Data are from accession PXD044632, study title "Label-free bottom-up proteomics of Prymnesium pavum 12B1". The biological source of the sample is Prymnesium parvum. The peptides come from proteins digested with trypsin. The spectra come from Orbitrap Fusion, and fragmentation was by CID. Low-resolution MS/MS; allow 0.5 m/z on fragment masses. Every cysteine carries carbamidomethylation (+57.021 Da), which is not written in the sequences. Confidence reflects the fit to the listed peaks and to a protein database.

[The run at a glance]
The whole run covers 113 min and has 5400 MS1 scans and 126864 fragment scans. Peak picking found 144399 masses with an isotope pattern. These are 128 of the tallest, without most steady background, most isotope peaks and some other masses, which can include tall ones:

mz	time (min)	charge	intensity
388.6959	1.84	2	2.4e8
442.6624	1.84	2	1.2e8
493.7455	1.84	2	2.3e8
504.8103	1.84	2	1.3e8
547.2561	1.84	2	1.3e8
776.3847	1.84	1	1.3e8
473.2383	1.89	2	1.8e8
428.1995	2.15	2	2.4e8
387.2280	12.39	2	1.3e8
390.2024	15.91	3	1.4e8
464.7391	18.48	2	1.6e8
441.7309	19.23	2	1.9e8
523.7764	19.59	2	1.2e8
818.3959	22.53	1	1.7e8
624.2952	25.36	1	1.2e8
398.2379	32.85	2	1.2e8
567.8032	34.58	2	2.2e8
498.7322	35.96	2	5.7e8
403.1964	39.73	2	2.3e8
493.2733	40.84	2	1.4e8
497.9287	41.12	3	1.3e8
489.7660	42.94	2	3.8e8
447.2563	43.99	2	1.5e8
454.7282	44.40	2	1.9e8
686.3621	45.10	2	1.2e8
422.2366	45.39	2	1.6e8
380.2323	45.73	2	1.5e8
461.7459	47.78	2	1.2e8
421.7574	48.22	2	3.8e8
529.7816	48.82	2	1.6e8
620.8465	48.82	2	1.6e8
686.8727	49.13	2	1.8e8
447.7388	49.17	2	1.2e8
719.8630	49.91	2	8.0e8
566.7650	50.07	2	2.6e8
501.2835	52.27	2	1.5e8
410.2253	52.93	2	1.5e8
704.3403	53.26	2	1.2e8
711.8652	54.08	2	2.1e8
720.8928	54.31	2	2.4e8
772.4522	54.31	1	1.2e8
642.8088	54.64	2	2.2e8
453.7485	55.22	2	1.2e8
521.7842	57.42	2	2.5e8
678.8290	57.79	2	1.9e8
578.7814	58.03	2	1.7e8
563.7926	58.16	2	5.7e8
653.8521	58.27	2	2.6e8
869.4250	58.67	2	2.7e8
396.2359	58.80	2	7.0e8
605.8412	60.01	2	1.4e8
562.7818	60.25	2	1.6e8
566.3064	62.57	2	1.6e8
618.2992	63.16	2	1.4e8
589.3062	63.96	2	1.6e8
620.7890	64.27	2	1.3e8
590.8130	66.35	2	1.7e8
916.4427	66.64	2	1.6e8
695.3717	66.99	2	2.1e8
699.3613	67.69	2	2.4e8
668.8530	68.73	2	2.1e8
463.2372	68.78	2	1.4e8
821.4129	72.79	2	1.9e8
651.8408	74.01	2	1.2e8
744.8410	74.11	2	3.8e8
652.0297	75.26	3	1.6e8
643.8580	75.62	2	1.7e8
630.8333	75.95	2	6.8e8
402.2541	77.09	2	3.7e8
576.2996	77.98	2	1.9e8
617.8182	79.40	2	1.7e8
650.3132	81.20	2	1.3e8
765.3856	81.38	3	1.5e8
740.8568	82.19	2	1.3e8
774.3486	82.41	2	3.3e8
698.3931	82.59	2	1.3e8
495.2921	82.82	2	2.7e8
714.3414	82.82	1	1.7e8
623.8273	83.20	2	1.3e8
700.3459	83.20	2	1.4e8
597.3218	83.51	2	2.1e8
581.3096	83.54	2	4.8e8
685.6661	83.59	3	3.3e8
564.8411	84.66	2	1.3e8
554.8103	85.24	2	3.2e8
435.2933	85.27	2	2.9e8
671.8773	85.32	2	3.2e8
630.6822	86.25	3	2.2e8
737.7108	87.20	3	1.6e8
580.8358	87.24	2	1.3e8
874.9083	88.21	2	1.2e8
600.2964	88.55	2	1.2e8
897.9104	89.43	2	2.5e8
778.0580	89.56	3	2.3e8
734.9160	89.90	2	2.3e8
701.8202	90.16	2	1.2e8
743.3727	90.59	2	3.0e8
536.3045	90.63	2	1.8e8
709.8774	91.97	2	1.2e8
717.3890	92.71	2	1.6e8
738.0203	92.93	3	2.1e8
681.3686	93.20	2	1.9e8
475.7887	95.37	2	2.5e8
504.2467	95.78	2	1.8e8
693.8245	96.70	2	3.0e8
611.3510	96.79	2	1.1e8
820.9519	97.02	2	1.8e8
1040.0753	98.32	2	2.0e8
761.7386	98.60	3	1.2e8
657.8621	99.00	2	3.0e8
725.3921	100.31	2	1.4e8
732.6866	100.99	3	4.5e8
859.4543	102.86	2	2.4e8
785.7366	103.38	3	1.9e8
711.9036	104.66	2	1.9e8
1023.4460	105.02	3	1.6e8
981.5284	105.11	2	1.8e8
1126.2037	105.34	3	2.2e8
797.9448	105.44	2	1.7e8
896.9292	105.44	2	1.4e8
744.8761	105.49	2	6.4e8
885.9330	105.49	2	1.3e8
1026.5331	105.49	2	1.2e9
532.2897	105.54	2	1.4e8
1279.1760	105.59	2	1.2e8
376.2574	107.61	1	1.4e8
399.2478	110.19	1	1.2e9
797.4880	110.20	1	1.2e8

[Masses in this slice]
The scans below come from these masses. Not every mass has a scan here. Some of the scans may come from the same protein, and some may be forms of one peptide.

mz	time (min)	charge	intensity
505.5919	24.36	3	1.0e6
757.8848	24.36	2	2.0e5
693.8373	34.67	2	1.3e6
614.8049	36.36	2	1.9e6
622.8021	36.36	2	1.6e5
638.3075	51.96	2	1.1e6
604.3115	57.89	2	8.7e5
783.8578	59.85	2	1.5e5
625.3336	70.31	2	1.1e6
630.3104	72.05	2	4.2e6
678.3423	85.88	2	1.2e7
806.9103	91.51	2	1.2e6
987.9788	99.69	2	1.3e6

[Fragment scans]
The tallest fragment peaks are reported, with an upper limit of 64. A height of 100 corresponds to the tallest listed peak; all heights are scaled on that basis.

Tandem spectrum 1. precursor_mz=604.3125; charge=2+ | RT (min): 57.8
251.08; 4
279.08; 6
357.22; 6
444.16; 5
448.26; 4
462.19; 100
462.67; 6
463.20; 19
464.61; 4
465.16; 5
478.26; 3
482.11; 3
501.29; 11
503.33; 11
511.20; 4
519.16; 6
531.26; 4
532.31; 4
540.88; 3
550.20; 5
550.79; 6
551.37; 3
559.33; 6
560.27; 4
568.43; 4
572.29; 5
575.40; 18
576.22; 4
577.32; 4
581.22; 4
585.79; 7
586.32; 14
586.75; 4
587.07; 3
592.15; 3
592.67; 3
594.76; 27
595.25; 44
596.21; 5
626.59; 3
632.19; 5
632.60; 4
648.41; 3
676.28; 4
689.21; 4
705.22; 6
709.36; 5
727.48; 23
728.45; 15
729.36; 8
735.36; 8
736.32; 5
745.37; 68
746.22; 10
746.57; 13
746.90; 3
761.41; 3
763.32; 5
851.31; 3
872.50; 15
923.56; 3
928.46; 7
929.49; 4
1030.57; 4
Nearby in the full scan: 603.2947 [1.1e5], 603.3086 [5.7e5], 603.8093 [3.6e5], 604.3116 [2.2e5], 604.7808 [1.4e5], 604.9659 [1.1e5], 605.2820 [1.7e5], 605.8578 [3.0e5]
Annotated peaks: 462.19: y5 | 575.40: y6 | 676.28: y7 | 763.32: y8 | 357.22: b4 | 531.26: b6 | 745.37: b8 | 1030.57: b11 | 727.48: b8-H2O | 503.33: a6 | 594.76: precursor-H2O 2+ | 576.22: y6 iso1 | 746.22: b8 iso1
Best hit: AIATSSTLPTSSA at M+1
Match probability: 0.99

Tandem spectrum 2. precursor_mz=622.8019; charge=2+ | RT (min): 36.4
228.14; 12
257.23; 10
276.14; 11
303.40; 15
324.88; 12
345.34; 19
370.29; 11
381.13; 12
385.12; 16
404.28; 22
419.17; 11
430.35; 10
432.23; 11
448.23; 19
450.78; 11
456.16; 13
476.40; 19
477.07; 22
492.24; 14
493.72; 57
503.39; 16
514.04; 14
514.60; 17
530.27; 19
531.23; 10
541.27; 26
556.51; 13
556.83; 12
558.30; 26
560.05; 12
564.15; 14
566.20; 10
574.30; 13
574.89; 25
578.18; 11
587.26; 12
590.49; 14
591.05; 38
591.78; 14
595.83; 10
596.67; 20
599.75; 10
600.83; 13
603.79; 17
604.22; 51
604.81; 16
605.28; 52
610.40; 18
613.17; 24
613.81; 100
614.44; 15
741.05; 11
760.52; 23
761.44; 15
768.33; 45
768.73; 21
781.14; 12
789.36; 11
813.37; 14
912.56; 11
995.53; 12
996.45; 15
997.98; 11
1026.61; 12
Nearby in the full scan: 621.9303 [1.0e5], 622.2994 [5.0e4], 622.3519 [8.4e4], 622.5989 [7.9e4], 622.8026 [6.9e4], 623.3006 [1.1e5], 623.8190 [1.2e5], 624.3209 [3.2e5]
Annotated peaks: 404.28: y4 | 503.39: y5 | 768.33: y8 | 912.56: y10 | 1026.61: y12 | 514.04: y12 2+ | 276.14: b3 | 477.07: b6 | 228.14: y2-H2O | 574.30: y6 or b7 | 613.81: precursor-H2O 2+
Best hit: AM[Oxidation]GGGSPPAVSAAR
Match probability: 0.98

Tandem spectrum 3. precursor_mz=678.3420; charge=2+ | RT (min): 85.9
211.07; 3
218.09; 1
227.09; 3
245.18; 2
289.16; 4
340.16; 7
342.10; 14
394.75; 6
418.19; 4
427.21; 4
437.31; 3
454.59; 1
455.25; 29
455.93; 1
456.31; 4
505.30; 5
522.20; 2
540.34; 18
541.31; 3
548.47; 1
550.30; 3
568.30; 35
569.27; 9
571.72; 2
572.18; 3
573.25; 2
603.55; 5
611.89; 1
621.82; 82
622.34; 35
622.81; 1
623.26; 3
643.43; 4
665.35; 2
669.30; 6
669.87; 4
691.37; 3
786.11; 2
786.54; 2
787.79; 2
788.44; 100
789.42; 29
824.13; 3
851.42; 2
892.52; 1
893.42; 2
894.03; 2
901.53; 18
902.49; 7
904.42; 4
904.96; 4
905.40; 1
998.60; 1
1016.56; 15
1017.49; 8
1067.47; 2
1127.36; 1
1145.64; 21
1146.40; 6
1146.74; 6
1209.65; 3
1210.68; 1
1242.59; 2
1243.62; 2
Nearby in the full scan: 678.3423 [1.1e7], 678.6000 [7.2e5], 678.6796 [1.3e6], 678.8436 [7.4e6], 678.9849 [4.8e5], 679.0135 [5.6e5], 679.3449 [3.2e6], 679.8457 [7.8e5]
Annotated peaks: 289.16: y3 | 418.19: y4 | 505.30: y5 | 691.37: y6 | 788.44: y7 | 394.75: y7 2+ | 901.53: y8 | 1016.56: y9 | 1145.64: y10 | 1242.59: y11 | 621.82: y11 2+ | 211.07: b2 | 340.16: b3 | 455.25: b4 | 568.30: b5 | 665.35: b6 | 851.42: b7 | 1067.47: b9 | 1209.65: b11 | 437.31: b4-H2O | 550.30: b5-H2O | 427.21: a4 | 540.34: a5 | 669.30: precursor-H2O 2+ | 569.27: b5 iso1 | 789.42: y7 iso1 | 902.49: y8 iso1 | 1017.49: y9 iso1 | 1210.68: b11 iso1 | 1243.62: y11 iso1
Best hit: LPEDLPWSEAAK
Match probability: 0.99

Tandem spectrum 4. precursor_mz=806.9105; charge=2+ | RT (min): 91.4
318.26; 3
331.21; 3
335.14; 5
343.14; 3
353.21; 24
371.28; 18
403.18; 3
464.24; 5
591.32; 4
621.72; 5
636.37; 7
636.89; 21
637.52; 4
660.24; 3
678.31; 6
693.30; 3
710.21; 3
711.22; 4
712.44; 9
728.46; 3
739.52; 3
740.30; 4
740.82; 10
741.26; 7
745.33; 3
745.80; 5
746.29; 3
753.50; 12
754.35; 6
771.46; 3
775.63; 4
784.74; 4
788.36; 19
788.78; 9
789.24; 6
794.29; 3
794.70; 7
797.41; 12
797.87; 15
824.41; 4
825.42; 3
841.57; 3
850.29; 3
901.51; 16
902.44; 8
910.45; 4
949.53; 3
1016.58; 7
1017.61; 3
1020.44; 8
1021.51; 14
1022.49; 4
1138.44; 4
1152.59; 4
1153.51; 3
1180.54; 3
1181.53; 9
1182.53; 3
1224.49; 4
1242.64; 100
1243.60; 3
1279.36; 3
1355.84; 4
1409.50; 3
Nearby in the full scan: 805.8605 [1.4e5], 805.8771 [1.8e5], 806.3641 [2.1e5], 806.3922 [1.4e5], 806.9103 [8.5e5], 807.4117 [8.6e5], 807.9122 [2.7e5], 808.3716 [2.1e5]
Relative to scan 3, this peptide measures about 257.14 Da heavier. Shared peaks include that scan's y7, y8, y9 and y11. Moved by the same mass: that scan's b4 to 712.44 (b6 here).
Annotated peaks: 788.36: y7 | 901.51: y8 | 1016.58: y9 | 1242.64: y11 | 1355.84: y12 | 371.28: b3 | 712.44: b6 | 771.46: y7-NH3 | 353.21: b3-H2O | 797.87: precursor-H2O 2+ | 902.44: y8 iso1 | 1017.61: y9 iso1 | 1243.60: y11 iso1
Best hit: [Acetyl]-SKLPEDLPWSEAAK
Match probability: 0.90

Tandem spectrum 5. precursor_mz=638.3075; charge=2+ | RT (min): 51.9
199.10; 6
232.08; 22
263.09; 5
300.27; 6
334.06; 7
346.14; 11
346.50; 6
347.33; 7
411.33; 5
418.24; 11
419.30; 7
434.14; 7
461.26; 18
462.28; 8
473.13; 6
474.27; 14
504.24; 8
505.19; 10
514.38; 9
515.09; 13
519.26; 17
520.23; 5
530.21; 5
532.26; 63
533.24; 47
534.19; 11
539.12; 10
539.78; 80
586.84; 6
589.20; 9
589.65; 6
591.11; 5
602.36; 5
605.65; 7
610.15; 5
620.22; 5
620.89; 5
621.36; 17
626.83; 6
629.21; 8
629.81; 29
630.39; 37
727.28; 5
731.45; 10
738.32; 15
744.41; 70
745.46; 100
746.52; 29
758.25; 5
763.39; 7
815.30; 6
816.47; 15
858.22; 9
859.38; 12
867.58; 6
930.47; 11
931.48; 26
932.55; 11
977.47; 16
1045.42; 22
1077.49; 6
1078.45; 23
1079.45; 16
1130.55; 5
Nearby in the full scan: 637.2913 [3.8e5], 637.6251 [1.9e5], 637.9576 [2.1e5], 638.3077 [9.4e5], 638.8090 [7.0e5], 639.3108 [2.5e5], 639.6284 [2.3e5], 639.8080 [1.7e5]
Annotated peaks: 232.08: y2 | 418.24: y3 | 519.26: y4 | 744.41: y6 | 815.30: y7 | 930.47: y8 | 1077.49: y9 | 199.10: b2 | 346.14: b3 | 461.26: b4 | 532.26: b5 | 727.28: y6-NH3 | 504.24: a5 | 462.28: b4 iso1 | 520.23: y4 iso1
Best hit: VVM[Oxidation]DAPQTWGR
Match probability: 0.99

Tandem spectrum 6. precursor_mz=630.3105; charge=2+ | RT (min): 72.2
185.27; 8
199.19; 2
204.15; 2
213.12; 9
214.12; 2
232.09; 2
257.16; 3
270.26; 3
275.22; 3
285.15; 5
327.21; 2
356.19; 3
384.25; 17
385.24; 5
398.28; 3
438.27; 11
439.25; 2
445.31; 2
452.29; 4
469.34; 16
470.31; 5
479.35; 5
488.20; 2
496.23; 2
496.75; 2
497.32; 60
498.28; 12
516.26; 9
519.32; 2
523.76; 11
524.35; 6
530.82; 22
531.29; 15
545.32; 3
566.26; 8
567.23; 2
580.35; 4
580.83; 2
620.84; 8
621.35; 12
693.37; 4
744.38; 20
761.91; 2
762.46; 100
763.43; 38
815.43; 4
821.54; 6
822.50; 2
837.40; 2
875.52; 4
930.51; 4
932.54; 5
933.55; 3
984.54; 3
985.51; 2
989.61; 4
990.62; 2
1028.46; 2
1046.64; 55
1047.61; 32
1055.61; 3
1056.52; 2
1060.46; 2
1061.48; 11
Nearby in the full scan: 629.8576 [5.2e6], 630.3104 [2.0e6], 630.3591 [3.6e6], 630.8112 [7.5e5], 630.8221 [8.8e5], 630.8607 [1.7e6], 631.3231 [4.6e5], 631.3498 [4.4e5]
Compared with scan 5, this peptide measures about 15.99 Da lighter. Recurring here: scan 5's b2, y4, y6, y7 and y8. Moved by the same mass: that scan's b4 to 445.31, b5 to 516.26, y9 to 1061.48.
Annotated peaks: 519.32: y4 | 744.38: y6 | 815.43: y7 | 930.51: y8 | 1061.48: y9 | 531.29: y9 2+ | 580.83: y10 2+ | 199.19: b2 | 445.31: b4 | 516.26: b5 | 1028.46: b9 | 621.35: precursor-H2O 2+
Best hit: VVMDAPQTWGR
Match probability: 0.90

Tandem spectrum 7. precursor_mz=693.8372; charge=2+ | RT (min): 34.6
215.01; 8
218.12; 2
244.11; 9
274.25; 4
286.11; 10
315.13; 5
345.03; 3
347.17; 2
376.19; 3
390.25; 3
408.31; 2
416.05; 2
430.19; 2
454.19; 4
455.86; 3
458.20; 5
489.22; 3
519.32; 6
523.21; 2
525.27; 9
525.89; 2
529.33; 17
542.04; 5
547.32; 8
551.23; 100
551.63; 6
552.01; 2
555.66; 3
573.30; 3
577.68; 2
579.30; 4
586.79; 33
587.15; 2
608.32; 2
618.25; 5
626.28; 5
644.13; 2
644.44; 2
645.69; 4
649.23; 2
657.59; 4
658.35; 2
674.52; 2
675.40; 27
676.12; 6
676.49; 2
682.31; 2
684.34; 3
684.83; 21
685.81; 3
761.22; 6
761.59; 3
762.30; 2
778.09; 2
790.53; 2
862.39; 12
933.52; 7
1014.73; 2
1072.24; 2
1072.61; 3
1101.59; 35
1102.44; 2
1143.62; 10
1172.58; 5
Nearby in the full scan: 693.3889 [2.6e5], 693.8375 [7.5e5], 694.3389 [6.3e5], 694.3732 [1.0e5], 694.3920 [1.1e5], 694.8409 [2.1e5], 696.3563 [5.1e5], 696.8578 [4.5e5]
Annotated peaks: 244.11: y2 | 315.13: y3 | 573.30: y5 | 862.39: y8 | 933.52: y9 | 1101.59: y11 | 551.23: y11 2+ | 1172.58: y12 | 586.79: y12 2+ | 215.01: b2 | 286.11: b3 | 454.19: b5 | 525.27: b6 | 626.28: b7 | 1143.62: b12 | 608.32: b7-H2O | 684.83: precursor-H2O 2+ | 1102.44: y11 iso1
Best hit: DVAPAATSTEEAPK
Match probability: 0.99

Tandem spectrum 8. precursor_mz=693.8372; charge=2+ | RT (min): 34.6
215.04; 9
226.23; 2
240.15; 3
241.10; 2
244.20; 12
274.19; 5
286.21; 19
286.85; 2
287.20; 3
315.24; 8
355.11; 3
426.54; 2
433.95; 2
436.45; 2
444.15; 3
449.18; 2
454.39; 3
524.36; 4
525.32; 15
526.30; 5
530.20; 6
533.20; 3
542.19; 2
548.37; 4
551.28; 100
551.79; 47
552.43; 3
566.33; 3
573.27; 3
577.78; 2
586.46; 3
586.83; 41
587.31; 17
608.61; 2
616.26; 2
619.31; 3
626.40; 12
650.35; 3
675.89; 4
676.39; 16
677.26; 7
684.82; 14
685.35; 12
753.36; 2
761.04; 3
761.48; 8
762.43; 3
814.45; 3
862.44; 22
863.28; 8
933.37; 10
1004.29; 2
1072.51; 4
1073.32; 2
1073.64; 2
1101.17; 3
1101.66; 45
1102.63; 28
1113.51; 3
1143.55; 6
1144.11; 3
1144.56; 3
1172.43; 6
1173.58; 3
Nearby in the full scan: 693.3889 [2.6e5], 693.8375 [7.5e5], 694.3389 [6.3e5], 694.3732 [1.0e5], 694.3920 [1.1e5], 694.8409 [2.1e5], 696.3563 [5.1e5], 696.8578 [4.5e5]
Same precursor as scan 7 and at about the same time. Recurring here: scan 7's y2, y3, y5, y8, y9, y11, y11 2+ and y12 2+.
Annotated peaks: 244.20: y2 | 315.24: y3 | 444.15: y4 | 573.27: y5 | 761.48: y7 | 862.44: y8 | 933.37: y9 | 1101.66: y11 | 551.28: y11 2+ | 586.83: y12 2+ | 215.04: b2 | 286.21: b3 | 454.39: b5 | 525.32: b6 | 626.40: b7 | 814.45: b9 | 1072.51: b11 | 1143.55: b12 | 226.23: y2-H2O | 684.82: precursor-H2O 2+ | 526.30: b6 iso1 | 762.43: y7 iso1 | 863.28: y8 iso1 | 1073.32: b11 iso1 | 1102.63: y11 iso1
Best hit: DVAPAATSTEEAPK
Match probability: 0.99

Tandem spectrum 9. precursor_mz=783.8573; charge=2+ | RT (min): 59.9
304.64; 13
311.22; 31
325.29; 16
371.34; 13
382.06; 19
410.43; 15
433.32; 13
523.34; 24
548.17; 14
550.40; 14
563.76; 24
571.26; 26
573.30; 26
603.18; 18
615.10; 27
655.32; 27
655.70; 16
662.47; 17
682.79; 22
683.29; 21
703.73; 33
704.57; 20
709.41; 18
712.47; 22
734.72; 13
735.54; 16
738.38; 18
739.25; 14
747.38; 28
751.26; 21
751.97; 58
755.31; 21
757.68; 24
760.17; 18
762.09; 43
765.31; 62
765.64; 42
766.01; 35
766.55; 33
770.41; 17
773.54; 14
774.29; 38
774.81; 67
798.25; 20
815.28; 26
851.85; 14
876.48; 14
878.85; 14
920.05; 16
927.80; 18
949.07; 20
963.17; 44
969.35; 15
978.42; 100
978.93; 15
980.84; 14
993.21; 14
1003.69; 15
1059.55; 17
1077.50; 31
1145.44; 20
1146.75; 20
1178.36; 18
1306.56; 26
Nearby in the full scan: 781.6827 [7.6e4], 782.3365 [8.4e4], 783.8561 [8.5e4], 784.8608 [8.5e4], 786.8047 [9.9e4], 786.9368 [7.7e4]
Annotated peaks: 815.28: y6 | 978.42: y7 | 1077.50: y8 | 1178.36: y9 | 1306.56: y10 | 571.26: b5-H2O | 774.81: precursor-H2O 2+
Best hit: YPQTVYTQYM[Oxidation]EK
Match probability: 0.55

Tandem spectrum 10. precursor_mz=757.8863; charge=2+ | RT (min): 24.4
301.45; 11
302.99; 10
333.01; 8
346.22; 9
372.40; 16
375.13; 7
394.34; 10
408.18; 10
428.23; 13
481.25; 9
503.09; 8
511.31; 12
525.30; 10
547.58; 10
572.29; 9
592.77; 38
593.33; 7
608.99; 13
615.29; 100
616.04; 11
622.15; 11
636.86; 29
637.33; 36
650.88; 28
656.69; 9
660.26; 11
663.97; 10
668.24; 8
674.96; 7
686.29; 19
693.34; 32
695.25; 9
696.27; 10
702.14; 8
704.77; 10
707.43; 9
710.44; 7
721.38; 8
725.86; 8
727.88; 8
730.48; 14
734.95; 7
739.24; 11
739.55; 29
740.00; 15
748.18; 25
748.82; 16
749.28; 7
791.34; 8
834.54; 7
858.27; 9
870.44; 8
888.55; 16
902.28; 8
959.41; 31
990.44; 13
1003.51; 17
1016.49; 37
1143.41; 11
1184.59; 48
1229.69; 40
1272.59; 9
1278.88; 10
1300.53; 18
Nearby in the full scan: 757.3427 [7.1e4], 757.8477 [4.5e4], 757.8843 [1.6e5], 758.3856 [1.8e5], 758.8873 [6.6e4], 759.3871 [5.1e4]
Compared with scan 7, the neutral mass is about 128.10 Da heavier. Recurring here: scan 7's b6 and b12. Shifted by that mass, divided by the ion's charge: that scan's y2 to 372.40 (y3 here), y8 to 990.44 (y9 here), y11 to 1229.69 (y12 here), y11 2+ to 615.29 (y12 2+ here), y12 to 1300.53 (y13 here).
Annotated peaks: 372.40: y3 | 572.29: y5 | 990.44: y9 | 1229.69: y12 | 615.29: y12 2+ | 1300.53: y13 | 650.88: y13 2+ | 525.30: b6 | 1143.41: b12 | 695.25: b8-H2O | 748.82: precursor-H2O 2+
Best hit: DVAPAATSTEEAPKK
Match probability: 0.90

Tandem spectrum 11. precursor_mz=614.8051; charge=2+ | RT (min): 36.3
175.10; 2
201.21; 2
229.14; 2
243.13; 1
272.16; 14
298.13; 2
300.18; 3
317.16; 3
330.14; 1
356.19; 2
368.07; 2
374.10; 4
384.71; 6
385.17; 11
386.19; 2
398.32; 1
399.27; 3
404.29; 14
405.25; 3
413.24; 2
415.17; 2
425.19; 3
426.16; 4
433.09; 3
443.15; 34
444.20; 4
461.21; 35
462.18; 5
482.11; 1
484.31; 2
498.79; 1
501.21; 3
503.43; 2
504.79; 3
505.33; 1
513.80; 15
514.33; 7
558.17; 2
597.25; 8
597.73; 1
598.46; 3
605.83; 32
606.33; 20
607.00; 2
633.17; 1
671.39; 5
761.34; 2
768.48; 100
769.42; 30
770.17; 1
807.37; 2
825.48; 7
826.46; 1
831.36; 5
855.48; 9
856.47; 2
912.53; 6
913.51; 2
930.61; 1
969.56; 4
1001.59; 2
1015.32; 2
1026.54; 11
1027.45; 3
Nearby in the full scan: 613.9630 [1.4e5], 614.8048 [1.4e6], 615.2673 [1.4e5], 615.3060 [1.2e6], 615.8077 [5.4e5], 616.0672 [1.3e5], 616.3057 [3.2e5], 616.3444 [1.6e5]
Against scan 2, this peptide measures about 15.99 Da lighter. The peaks in common include that scan's y4, y5, y8, y12 and y12 2+. Shifted by that mass: scan 2's b6 to 461.21.
Annotated peaks: 404.29: y4 | 503.43: y5 | 671.39: y7 | 768.48: y8 | 385.17: y8 2+ | 855.48: y9 | 969.56: y11 | 1026.54: y12 | 513.80: y12 2+ | 374.10: b5 | 461.21: b6 | 825.48: b10 | 229.14: y2-NH3 | 443.15: b6-H2O | 605.83: precursor-H2O 2+ | 405.25: y4 iso1 | 462.18: b6 iso1 | 769.42: y8 iso1 | 826.46: b10 iso1 | 856.47: y9 iso1 | 1027.45: y12 iso1
Best hit: AMGGGSPPAVSAAR
Match probability: 0.99

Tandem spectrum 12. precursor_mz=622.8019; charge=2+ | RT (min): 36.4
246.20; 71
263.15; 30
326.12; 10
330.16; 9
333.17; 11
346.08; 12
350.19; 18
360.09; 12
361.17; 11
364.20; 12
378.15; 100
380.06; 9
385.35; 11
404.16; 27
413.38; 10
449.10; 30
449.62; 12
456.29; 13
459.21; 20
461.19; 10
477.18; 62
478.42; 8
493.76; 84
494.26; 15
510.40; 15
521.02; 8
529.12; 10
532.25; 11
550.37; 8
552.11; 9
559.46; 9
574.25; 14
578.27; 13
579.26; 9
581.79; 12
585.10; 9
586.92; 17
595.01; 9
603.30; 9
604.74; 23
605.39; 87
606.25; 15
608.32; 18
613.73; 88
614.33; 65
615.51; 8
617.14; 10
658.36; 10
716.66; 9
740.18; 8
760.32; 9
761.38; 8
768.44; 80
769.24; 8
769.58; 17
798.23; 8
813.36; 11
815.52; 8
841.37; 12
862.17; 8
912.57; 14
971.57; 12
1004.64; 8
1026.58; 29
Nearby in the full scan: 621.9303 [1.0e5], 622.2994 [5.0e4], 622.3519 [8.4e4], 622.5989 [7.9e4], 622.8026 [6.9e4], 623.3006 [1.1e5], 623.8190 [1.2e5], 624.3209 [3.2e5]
Same precursor as scan 2 and at about the same time. The peaks in common include scan 2's b6, y4, y8, y10 and y12.
Annotated peaks: 246.20: y2 | 404.16: y4 | 768.44: y8 | 912.57: y10 | 1026.58: y12 | 333.17: b4 | 477.18: b6 | 841.37: b10 | 459.21: b6-H2O | 574.25: b7 or y6 | 613.73: precursor-H2O 2+
Best hit: AM[Oxidation]GGGSPPAVSAAR
Match probability: 0.99

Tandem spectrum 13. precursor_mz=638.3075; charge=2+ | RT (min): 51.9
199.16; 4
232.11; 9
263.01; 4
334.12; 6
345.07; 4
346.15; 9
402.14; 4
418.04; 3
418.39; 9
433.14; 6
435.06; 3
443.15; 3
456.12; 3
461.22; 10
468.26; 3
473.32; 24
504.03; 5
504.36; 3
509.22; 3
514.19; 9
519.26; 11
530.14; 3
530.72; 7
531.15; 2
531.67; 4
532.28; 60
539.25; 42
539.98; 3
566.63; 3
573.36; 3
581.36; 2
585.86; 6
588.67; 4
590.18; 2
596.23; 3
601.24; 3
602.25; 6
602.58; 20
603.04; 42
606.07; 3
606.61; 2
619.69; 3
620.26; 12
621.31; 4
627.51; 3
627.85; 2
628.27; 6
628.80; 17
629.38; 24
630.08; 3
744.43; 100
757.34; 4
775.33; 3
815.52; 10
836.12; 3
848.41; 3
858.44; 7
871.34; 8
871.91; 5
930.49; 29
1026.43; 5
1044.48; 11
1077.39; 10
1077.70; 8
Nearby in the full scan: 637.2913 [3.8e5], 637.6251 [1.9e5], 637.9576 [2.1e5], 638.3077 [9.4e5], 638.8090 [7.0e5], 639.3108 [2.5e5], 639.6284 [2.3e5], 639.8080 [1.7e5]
The same precursor as scan 5 and at about the same time. Shared peaks include scan 5's b5, y2, y3, y4, y6, y7, y8 and y9.
Annotated peaks: 232.11: y2 | 418.39: y3 | 519.26: y4 | 744.43: y6 | 815.52: y7 | 930.49: y8 | 1077.39: y9 | 539.25: y9 2+ | 199.16: b2 | 346.15: b3 | 461.22: b4 | 532.28: b5 | 757.34: b7 | 858.44: b8 | 1044.48: b9 | 443.15: b4-H2O | 514.19: b5-H2O | 1026.43: b9-H2O
Best hit: VVM[Oxidation]DAPQTWGR
Match probability: 0.99

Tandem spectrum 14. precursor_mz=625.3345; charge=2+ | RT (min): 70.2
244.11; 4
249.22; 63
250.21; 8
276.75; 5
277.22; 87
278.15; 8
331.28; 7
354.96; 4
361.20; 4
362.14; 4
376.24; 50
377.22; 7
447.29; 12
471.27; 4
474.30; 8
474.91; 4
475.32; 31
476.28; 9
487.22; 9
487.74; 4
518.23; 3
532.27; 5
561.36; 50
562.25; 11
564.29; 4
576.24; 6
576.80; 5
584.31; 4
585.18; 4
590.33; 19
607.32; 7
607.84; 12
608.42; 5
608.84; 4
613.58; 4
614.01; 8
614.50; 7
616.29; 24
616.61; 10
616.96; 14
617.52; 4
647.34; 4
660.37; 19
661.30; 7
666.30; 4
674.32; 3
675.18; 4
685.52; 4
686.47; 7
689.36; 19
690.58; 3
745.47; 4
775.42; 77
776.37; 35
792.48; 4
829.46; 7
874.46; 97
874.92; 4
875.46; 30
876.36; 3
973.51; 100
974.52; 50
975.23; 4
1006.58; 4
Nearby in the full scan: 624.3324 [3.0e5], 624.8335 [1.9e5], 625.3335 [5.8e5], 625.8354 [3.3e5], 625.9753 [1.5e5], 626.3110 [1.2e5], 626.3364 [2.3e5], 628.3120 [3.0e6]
Annotated peaks: 377.22: y3 | 561.36: y5 | 660.37: y6 | 775.42: y7 | 874.46: y8 | 973.51: y9 | 487.22: y9 2+ | 277.22: b2 | 376.24: b3 | 475.32: b4 | 590.33: b5 | 689.36: b6 | 249.22: a2 | 447.29: a4 | 616.29: precursor-H2O 2+ | 476.28: b4 iso1 | 562.25: y5 iso1 | 661.30: y6 iso1 | 776.37: y7 iso1
Best hit: YLVVDVPSTEK
Match probability: 0.99

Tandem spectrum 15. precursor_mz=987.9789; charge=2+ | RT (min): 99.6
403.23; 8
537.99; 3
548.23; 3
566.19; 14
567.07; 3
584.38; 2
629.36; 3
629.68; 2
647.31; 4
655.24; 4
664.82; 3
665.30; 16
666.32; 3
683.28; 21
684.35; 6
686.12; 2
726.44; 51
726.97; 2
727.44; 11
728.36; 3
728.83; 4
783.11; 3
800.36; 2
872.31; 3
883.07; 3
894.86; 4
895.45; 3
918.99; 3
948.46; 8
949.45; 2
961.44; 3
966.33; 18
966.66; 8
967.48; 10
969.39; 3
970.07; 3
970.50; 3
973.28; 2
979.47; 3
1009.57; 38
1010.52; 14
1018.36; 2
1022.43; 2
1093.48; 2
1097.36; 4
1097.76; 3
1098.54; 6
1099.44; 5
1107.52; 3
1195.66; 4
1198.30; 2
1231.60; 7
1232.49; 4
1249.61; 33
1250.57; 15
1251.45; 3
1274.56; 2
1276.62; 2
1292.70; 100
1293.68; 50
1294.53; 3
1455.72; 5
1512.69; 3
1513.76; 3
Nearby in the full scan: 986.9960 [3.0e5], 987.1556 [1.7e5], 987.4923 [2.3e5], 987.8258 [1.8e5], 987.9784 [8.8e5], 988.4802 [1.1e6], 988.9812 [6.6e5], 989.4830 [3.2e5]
Annotated peaks: 629.36: y6 | 726.44: y7 | 1009.57: y9 | 1195.66: y11 | 1292.70: y12 | 1455.72: y13 | 1512.69: y14 | 683.28: b6 | 966.33: b9 | 1249.61: b11 | 665.30: b6-H2O | 948.46: b9-H2O | 1231.60: b11-H2O | 655.24: a6 | 684.35: b6 iso1 | 949.45: b9-H2O iso1 | 1010.52: y9 iso1 | 1232.49: b11-H2O iso1 | 1250.57: b11 iso1 | 1293.68: y12 iso1 | 1513.76: y14 iso1
Best hit: VSFEGYPGEPWPPNALSK
Match probability: 0.90

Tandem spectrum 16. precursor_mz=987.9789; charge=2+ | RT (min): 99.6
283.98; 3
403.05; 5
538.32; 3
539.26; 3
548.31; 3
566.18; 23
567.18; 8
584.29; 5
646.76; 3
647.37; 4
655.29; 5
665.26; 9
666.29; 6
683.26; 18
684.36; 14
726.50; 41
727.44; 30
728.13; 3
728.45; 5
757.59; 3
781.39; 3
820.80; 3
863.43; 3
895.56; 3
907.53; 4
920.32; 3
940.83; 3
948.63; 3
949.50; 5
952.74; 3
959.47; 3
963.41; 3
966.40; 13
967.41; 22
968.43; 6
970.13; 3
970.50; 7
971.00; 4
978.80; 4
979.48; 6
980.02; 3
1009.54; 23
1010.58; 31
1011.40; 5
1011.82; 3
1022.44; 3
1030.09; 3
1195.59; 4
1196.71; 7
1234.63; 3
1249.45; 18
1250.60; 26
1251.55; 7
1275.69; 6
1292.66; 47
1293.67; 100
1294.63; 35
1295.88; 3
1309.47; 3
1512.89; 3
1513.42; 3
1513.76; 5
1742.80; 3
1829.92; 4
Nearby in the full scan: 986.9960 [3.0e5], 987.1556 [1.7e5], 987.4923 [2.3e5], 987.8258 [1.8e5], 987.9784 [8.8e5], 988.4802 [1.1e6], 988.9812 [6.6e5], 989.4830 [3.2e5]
Same precursor as scan 15 and at about the same time. Recurring here: that scan's b6, b9, b11, y7, y9, y11, y12 and y14.
Annotated peaks: 726.50: y7 | 1009.54: y9 | 1195.59: y11 | 1292.66: y12 | 646.76: y12 2+ | 1512.89: y14 | 683.26: b6 | 966.40: b9 | 1249.45: b11 | 1275.69: y12-NH3 | 665.26: b6-H2O | 655.29: a6
Best hit: VSFEGYPGEPWPPNALSK
Match probability: 0.90

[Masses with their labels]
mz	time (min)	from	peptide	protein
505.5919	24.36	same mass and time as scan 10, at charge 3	DVAPAATSTEEAPKK	tRNA-binding domain-containing protein (A0AB34J9X1)
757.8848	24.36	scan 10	DVAPAATSTEEAPKK	tRNA-binding domain-containing protein (A0AB34J9X1)
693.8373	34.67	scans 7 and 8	DVAPAATSTEEAPK	tRNA-binding domain-containing protein (A0AB34J9X1)
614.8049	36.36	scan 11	AMGGGSPPAVSAAR	tRNA-binding domain-containing protein (A0AB34J9X1)
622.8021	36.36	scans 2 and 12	AM[Oxidation]GGGSPPAVSAAR	tRNA-binding domain-containing protein (A0AB34J9X1)
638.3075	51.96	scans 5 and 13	VVM[Oxidation]DAPQTWGR	Bicarbonate transporter-like transmembrane domain-containing protein (A0AB34INS8)
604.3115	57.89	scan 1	AIATSSTLPTSSA at M+1	Bicarbonate transporter-like transmembrane domain-containing protein (A0AB34INS8)
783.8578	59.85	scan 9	YPQTVYTQYM[Oxidation]EK (uncertain)	Bicarbonate transporter-like transmembrane domain-containing protein (A0AB34INS8), if the peptide is right
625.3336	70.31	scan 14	YLVVDVPSTEK	a variant or close relative of Bicarbonate transporter-like transmembrane domain-containing protein (A0AB34INS8)
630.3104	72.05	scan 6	VVMDAPQTWGR	Bicarbonate transporter-like transmembrane domain-containing protein (A0AB34INS8)
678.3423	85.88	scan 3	LPEDLPWSEAAK	ABC transporter domain-containing protein (A0AB34J6F6)
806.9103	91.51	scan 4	[Acetyl]-SKLPEDLPWSEAAK	ABC transporter domain-containing protein (A0AB34J6F6)
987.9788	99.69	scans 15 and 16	VSFEGYPGEPWPPNALSK	tRNA-binding domain-containing protein (A0AB34J9X1)

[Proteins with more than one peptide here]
- Scans 1, 5, 6, 13 and 14: 3 peptides of Bicarbonate transporter-like transmembrane domain-containing protein (AB1Y20_011172, A0AB34INS8) or of its close relatives. Scan 9 may belong here too.
- Scans 2, 7, 8, 10, 11, 12, 15 and 16: 4 peptides of tRNA-binding domain-containing protein (AB1Y20_002728, A0AB34J9X1). These scans cover residues 160-188 and 316-333 of its 377 residues.
- Scans 3 and 4: 2 peptides of ABC transporter domain-containing protein (AB1Y20_005507, A0AB34J6F6). These scans cover residues 2-15 of its 1045 residues.